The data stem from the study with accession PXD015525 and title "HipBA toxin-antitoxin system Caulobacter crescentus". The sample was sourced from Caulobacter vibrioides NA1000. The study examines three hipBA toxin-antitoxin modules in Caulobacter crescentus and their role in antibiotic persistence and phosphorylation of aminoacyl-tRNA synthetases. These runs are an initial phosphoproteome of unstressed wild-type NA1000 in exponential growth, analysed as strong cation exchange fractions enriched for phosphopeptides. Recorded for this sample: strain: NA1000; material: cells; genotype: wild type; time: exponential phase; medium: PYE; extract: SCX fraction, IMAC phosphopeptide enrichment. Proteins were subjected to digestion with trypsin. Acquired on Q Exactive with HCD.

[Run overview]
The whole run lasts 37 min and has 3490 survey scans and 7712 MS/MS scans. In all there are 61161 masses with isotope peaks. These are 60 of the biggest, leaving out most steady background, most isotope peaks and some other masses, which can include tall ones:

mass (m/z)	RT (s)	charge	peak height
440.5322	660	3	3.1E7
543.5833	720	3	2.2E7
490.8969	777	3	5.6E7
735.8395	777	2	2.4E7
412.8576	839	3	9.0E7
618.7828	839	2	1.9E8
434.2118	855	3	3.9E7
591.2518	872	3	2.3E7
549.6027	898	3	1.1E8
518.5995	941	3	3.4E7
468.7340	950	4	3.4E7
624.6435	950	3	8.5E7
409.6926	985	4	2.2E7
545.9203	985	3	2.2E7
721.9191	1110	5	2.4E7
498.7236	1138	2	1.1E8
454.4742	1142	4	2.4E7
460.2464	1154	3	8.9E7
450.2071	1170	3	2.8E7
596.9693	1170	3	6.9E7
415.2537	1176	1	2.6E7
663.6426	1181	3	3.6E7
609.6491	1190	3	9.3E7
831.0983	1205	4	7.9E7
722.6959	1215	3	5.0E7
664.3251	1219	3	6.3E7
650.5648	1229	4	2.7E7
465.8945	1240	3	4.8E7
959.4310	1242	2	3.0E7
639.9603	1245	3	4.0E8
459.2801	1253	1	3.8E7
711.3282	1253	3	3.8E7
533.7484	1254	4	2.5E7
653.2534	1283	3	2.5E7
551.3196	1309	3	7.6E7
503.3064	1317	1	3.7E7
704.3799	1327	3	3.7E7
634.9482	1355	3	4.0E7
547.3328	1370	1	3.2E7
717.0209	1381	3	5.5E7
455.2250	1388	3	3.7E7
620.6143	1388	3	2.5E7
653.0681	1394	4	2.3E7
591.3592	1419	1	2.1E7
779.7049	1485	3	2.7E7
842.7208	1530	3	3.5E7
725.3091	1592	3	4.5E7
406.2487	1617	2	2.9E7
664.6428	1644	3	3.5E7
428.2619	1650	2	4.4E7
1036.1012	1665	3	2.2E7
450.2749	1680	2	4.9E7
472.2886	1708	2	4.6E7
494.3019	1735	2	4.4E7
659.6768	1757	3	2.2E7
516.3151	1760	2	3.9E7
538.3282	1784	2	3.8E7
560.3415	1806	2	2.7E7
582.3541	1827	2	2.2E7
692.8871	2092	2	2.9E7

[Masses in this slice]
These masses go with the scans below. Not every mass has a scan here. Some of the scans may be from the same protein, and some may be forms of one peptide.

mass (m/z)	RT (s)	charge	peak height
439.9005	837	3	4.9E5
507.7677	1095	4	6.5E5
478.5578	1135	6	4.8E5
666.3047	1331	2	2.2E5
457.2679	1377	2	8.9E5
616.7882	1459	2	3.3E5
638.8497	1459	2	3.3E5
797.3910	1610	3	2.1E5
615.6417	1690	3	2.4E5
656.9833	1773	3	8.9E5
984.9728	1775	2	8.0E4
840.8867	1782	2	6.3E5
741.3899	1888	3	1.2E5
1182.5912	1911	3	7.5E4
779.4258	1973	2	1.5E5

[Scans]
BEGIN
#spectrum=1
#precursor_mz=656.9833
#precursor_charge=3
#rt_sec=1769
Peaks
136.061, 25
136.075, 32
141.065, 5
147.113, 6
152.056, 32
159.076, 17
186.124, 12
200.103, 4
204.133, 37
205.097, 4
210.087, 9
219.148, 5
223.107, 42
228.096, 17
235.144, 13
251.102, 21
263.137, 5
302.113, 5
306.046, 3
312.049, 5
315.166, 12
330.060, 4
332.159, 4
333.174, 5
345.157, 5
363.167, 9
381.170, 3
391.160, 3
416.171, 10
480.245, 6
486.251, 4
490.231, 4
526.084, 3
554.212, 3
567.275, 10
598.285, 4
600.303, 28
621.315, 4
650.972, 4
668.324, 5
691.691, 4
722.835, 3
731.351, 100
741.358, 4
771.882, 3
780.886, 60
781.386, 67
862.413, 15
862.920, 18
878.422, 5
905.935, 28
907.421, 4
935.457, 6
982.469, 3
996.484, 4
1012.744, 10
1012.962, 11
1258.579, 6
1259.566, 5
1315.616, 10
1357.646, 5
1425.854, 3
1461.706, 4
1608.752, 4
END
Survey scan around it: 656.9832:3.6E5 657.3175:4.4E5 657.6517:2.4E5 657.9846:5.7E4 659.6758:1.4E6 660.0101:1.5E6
Ions assigned: 147.113 y1 +K; 204.133 y2 +G; 333.174 y3 +E; 480.245 y4 +F; 567.275 y5 +S; 668.324 y6 +T; 486.251 y8^2+ +RF; 600.303 y10^2+ +LD; 1461.706 y12 +FD; 731.351 y12^2+; 780.886 y13^2+ +V; 862.413 y14^2+ +Y; 905.935 y15^2+ +S; 159.076 b2 +GT; 186.124 y2-18; 315.166 y3-18; 722.835 y12-17^2+; 771.882 y13-18^2+; 141.065 b2-18; 228.096 b3-18; 391.160 b4-18; 490.231 b5-18; 650.972 parent-18^3+; 223.107 internal-SY-28; 235.144 internal-YV-28; 251.102 internal-SY; 263.137 internal-YV; 136.075 Y immonium; 781.386 y13^2+ isotope; 862.920 y14^2+ isotope
Suggested sequence: GTSYVFDLDRFTSFEGK (99%)

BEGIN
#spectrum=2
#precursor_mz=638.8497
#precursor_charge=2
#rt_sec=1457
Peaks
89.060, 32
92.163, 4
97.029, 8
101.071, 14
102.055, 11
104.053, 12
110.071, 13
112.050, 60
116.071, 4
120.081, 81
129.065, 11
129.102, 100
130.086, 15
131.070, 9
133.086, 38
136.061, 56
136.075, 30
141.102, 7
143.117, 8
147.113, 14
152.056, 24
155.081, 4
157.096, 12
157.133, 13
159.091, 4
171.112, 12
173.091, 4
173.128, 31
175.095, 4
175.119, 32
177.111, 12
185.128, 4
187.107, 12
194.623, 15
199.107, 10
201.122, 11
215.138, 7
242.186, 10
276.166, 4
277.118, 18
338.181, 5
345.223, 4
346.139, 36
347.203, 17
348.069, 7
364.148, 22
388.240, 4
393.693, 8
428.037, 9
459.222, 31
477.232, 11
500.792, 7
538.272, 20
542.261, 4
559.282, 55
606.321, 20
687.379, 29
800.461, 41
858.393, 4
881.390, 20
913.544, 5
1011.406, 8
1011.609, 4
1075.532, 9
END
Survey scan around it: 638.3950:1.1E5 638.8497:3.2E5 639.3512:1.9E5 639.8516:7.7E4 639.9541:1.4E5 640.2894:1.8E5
Ions assigned: 175.119 y1 +R; 276.166 y2 +T; 347.203 y3 +A; 559.282 y5 +PD; 687.379 y6 +K; 800.461 y7 +I; 913.544 y8 +I; 500.792 y9^2+ +S; 277.118 b2 +(+27.99)-TF; 364.148 b3 +S; 477.232 b4 +I; 542.261 y5-17; 346.139 b3-18; 459.222 b4-18; 102.055 a1; 120.081 F immonium
Suggested sequence: (+27.99)-TFSIIKPDATR (80%); or something unlisted (20%)

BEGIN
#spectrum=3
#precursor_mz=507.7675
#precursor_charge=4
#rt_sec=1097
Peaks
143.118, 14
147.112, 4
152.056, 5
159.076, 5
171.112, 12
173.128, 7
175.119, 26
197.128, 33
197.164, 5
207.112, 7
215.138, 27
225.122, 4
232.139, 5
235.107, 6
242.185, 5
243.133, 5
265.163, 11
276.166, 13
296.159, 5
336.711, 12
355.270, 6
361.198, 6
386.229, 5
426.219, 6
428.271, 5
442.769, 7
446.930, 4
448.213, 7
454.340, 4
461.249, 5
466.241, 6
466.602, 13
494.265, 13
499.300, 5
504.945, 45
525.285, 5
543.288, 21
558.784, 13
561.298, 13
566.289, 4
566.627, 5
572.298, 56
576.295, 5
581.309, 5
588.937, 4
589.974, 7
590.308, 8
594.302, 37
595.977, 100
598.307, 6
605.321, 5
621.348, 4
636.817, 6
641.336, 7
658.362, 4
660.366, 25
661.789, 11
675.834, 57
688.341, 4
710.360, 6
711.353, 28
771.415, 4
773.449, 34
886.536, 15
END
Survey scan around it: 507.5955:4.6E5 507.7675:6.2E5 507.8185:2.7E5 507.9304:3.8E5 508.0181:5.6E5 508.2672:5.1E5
Ions assigned: 175.119 y1 +R; 428.271 y3 +PR; 265.163 y4^2+ +T; 658.362 y5 +E; 386.229 y6^2+ +L; 442.769 y7^2+ +L; 621.348 y11^2+; 466.602 y12^3+ +R; 504.945 y13^3+ +D; 543.288 y14^3+ +D; 572.298 y15^3+ +S; 595.977 y16^3+ +A; 243.133 b2 +EI; 641.336 y5-17; 225.122 b2-18; 296.159 b3-18; 215.138 a2; 159.076 internal-AS
Suggested sequence: EIASDDRTGAQLLETPRR (99%)

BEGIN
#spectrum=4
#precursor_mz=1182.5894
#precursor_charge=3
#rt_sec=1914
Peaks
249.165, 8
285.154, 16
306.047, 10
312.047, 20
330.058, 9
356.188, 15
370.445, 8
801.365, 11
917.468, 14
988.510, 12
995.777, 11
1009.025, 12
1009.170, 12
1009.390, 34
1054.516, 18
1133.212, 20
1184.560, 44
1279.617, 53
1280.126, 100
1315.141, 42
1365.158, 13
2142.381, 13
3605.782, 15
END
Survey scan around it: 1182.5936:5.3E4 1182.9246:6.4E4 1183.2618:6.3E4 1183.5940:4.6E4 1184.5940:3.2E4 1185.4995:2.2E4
Ions assigned: 1054.516 y10; 1279.617 y26^2+; 1315.141 y27^2+ +A; 285.154 b3 +ANV; 356.188 b4 +A; 917.468 b9; 988.510 b10 +A; 801.365 b8-17; 1280.126 y26^2+ isotope
Suggested sequence: ANVALSDFVAPIGQGADYVGGFAVTAGHGEDEIVAK (60%); or something unlisted (40%)

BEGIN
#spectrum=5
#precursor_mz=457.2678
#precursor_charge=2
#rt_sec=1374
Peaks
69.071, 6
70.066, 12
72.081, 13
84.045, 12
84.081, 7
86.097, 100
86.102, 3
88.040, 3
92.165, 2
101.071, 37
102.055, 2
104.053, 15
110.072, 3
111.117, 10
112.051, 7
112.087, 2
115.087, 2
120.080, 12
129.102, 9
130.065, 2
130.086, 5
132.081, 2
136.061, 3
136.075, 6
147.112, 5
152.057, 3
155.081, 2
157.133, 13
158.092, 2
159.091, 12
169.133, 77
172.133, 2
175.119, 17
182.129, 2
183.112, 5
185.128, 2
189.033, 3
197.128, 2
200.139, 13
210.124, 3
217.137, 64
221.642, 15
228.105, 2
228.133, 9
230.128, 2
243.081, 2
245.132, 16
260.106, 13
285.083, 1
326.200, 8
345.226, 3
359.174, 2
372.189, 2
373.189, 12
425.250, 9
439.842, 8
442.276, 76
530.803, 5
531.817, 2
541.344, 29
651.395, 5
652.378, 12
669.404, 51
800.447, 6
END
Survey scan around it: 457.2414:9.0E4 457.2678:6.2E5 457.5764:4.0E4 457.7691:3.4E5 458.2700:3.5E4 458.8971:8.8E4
Ions assigned: 175.119 y1 +R; 345.226 y3 +GL; 442.276 y4 +P; 221.642 y4^2+; 541.344 y5 +V; 669.404 y6 +Q; 800.447 y7 +M; 245.132 b2 +LM; 373.189 b3 +Q; 158.092 y1-17; 425.250 y4-17; 652.378 y6-17; 217.137 a2; 155.081 internal-PG; 169.133 internal-VP-28; 197.128 internal-VP; 200.139 internal-QV-28; 228.133 internal-QV; 260.106 internal-MQ; 359.174 internal-MQV; 70.066 P immonium; 72.081 V immonium; 84.045 Q-17 immonium; 86.097 L/I immonium; 101.071 Q immonium; 104.053 M immonium; 112.087 R-17 immonium
Suggested sequence: LMQVPGLR (99%)

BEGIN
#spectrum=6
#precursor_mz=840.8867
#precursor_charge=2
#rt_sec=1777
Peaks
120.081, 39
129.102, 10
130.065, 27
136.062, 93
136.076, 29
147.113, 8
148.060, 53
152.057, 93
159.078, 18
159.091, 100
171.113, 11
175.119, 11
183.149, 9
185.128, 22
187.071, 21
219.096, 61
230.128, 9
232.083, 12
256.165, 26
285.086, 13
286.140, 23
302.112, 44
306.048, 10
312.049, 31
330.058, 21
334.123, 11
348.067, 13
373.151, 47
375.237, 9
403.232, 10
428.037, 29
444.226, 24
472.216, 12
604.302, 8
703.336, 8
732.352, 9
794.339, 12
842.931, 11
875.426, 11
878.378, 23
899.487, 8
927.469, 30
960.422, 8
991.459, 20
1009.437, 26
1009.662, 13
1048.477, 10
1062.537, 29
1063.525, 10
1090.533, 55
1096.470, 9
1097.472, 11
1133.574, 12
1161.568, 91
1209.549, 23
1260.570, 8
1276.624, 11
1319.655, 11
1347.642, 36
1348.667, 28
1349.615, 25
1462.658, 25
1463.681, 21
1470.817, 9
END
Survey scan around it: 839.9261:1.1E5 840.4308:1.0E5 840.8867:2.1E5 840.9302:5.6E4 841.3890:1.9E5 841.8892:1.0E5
Ions assigned: 148.060 y1 +E; 219.096 y2 +A; 334.123 y3 +D; 1096.470 y9; 1209.549 y10 +I; 171.113 b2 +IG; 286.140 b3 +D; 472.216 b4 +W; 927.469 b8; 1090.533 b9 +Y; 1161.568 b10 +A; 1347.642 b11 +W; 1462.658 b12 +D; 444.226 a4; 1062.537 a9; 1133.574 a10; 1319.655 a11; 373.151 internal-AWD; 136.076 Y immonium; 159.091 W immonium; 1097.472 y9 isotope
Suggested sequence: IGDWIDRAYAWDAE (99%)

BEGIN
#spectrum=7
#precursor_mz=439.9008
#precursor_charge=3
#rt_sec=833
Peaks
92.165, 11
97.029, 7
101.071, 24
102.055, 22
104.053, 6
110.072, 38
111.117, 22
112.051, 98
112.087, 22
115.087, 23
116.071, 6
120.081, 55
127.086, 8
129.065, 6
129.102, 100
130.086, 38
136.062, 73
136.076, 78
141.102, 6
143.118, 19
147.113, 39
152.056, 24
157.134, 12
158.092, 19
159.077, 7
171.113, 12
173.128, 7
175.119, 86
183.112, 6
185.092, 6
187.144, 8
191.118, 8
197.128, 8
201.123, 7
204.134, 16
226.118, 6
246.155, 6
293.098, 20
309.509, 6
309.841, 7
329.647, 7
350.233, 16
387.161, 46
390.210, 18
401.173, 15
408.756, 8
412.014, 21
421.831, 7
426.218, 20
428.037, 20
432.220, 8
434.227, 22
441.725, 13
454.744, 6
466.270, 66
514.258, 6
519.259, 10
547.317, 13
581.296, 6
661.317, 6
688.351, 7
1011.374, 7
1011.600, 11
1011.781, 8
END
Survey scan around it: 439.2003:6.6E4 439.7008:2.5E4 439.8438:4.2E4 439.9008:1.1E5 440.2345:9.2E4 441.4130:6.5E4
Ions assigned: 175.119 y1 +R; 547.317 y5; 408.756 y7^2+ +RI; 466.270 y8^2+ +D; 581.296 y10^2+ +DD; 387.161 b3 +RDD; 329.647 b5^2+ +DR; 158.092 y1-17; 434.227 parent-17^3+; 112.087 R-17 immonium
Suggested sequence: RDDDRITTIGR (99%)

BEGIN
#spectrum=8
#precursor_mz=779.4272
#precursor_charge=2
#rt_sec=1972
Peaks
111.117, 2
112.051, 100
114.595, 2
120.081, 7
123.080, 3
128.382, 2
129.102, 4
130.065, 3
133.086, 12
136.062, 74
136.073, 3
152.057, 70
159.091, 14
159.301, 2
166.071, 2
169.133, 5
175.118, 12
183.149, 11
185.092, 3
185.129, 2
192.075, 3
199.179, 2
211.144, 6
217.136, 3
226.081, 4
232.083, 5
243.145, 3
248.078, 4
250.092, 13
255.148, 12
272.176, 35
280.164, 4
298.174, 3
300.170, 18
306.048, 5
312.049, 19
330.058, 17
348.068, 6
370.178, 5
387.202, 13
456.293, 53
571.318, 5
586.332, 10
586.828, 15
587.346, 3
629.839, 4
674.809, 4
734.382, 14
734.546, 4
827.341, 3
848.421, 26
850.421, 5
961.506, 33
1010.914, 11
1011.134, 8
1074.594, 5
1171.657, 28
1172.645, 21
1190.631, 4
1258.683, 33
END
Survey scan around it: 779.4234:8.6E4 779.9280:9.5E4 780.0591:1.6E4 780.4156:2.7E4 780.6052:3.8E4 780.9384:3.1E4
Ions assigned: 175.118 y1 +R; 456.293 y4 +PLA; 571.318 y5 +D; 734.382 y6 +Y; 848.421 y7 +N; 961.506 y8 +L; 1074.594 y9 +I; 1171.657 y10 +P; 586.332 y10^2+; 1258.683 y11 +S; 629.839 y11^2+; 300.170 b2 +WL; 387.202 b3 +S; 272.176 a2; 280.164 internal-LSP-18; 298.174 internal-LSP; 159.091 W immonium
Suggested sequence: WLSPILNYDPLAR (99%)

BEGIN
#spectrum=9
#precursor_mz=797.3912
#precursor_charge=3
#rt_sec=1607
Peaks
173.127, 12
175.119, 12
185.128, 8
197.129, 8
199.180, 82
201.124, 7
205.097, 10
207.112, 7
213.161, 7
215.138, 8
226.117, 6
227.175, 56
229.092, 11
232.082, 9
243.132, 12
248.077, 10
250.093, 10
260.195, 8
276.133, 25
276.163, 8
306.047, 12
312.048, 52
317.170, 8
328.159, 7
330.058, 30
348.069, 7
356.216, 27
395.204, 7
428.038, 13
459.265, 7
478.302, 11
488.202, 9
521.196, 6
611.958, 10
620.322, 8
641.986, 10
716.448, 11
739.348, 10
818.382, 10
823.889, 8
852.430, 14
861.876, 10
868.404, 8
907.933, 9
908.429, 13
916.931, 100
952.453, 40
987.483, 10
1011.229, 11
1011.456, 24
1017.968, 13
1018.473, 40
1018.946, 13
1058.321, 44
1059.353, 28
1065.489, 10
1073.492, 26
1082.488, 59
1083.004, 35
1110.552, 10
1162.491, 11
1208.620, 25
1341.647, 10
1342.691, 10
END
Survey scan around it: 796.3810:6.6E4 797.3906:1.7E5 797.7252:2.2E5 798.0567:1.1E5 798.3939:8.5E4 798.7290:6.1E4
Ions assigned: 260.195 y2 +LK; 478.302 y4 +FA; 1208.620 y12; 868.404 y17^2+; 916.931 y18^2+ +P; 952.453 y19^2+ +A; 1017.968 y20^2+ +M; 1082.488 y21^2+ +E; 227.175 b2 +LL; 356.216 b3 +E; 907.933 y18-18^2+; 908.429 y18-17^2+; 1073.492 y21-18^2+; 199.180 a2; 185.128 internal-AL; 215.138 internal-LE-28; 243.132 internal-LE
Suggested sequence: LLEMAPTSSDHGDTSGEALFALK (90%)

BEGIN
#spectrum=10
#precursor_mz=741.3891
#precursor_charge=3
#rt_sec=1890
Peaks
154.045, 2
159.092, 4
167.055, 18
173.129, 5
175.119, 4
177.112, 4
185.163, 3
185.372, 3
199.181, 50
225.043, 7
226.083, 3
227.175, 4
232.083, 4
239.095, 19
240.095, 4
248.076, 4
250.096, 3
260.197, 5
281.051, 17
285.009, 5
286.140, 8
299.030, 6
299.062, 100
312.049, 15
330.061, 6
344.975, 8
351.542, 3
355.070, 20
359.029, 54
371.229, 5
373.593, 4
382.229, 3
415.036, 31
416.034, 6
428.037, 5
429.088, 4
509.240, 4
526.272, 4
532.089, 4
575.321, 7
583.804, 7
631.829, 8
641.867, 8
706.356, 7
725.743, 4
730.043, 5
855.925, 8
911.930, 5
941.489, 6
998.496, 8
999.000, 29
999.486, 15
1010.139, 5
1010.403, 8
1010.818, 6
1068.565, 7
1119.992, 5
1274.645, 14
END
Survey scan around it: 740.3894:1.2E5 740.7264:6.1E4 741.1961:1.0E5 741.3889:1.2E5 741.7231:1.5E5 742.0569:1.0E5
Ions assigned: 260.197 y2 +LK; 575.321 y4 +WE; 706.356 y11^2+; 855.925 y14^2+ +IAD; 998.496 y17^2+ +DGL; 227.175 b2 +LL; 1274.645 b12; 371.229 y3-18; 199.181 a2; 159.092 W immonium
Suggested sequence: LLDGLIADHPDNPYLWELK (90%)

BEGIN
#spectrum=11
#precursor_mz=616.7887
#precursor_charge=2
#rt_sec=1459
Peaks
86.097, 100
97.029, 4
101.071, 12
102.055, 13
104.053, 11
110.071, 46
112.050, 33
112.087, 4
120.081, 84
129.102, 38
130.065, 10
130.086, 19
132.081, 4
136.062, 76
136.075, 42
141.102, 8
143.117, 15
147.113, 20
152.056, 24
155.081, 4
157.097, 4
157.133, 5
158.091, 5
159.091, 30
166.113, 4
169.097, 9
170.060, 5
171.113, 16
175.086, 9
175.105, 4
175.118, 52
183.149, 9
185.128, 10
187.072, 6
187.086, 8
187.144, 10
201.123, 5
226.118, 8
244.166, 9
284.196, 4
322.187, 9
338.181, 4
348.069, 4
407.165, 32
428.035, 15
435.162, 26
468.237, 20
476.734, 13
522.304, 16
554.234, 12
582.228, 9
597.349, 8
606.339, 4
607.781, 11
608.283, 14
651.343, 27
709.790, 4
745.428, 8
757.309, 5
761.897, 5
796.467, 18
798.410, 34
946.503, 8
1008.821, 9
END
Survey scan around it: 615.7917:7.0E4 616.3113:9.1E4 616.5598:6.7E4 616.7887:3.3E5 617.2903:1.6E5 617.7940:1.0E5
Ions assigned: 175.118 y1 +R; 322.187 y2 +F; 522.304 y4 +TV; 651.343 y5 +E; 798.410 y6 +F; 468.237 y7^2+ +H; 435.162 b4; 582.228 b5 +F; 158.091 y1-17; 155.081 a2; 407.165 a4; 554.234 a5; 607.781 parent-18^2+; 101.071 Q immonium; 102.055 E immonium; 110.071 H immonium; 112.087 R-17 immonium; 120.081 F immonium; 608.283 parent-18^2+ isotope
Suggested sequence: (-17.03)-QADHFETVFR (99%)

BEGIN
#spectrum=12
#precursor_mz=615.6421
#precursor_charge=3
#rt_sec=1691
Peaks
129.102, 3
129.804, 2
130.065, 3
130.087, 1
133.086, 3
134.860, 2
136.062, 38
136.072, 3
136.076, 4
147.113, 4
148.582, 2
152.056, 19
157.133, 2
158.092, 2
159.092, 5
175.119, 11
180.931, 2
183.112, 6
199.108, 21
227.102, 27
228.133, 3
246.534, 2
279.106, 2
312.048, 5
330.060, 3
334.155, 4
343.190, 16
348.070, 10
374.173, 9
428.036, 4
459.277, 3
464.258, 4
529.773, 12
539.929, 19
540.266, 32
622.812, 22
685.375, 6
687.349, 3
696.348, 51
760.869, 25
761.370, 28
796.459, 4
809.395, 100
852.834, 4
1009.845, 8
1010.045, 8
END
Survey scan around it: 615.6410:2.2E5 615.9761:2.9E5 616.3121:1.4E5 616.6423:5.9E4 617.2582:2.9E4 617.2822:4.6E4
Ions assigned: 175.119 y1 +R; 459.277 y3 +QR; 685.375 y5 +PE; 343.190 y5^2+; 464.258 y7^2+ +IE; 529.773 y8^2+ +M; 622.812 y9^2+ +W; 696.348 y10^2+ +F; 760.869 y11^2+ +E; 809.395 y12^2+ +P; 539.929 y12^3+; 228.133 b3 +AGV; 158.092 y1-17; 687.349 y10-18^2+; 199.108 internal-PE-28; 227.102 internal-PE; 334.155 internal-FW; 374.173 internal-PEF; 159.092 W immonium; 540.266 y12^3+ isotope; 761.370 y11^2+ isotope
Suggested sequence: AGVPEFWMIEPEQRR (99%)

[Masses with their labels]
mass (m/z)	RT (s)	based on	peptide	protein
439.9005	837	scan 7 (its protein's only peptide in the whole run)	RDDDRITTIGR	pssZ (rests on one peptide)
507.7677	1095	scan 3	EIASDDRTGAQLLETPRR	argS
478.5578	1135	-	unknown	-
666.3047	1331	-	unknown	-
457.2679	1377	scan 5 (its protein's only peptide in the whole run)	LMQVPGLR	AraC-family transcriptional regulator (A0A0H3C7L0) (rests on one peptide)
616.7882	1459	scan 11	(-17.03)-QADHFETVFR	argS
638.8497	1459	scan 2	(+27.99)-TFSIIKPDATR (uncertain)	ndk, if the peptide is right
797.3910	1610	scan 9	LLEMAPTSSDHGDTSGEALFALK	PD-(D/E)xK nuclease protein (A0A0H3CAI3)
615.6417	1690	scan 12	AGVPEFWMIEPEQRR	PD-(D/E)xK nuclease protein (A0A0H3CAI3)
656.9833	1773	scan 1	GTSYVFDLDRFTSFEGK	argS
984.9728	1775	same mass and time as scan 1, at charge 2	GTSYVFDLDRFTSFEGK	argS
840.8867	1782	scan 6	IGDWIDRAYAWDAE	2,5-diketo-D-gluconic acid reductase (A0A0H3CDD0)
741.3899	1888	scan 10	LLDGLIADHPDNPYLWELK	Zinc metalloprotease (A0A0H3C7U4)
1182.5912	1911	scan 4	ANVALSDFVAPIGQGADYVGGFAVTAGHGEDEIVAK (uncertain)	Methionine synthase (A0A0H3CA50), if the peptide is right
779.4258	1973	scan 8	WLSPILNYDPLAR	Methionine synthase (A0A0H3CA50)

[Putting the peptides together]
- Scans 1, 3 and 11: 3 peptides of Arginine--tRNA ligase (argS, B8H4W0). These scans cover residues 98-115, 365-374 and 464-480 of its 600 residues.
- Scans 9 and 12: 2 peptides of PD-(D/E)xK nuclease protein (CCNA_03008, A0A0H3CAI3). These scans cover residues 46-68 and 142-156 of its 197 residues.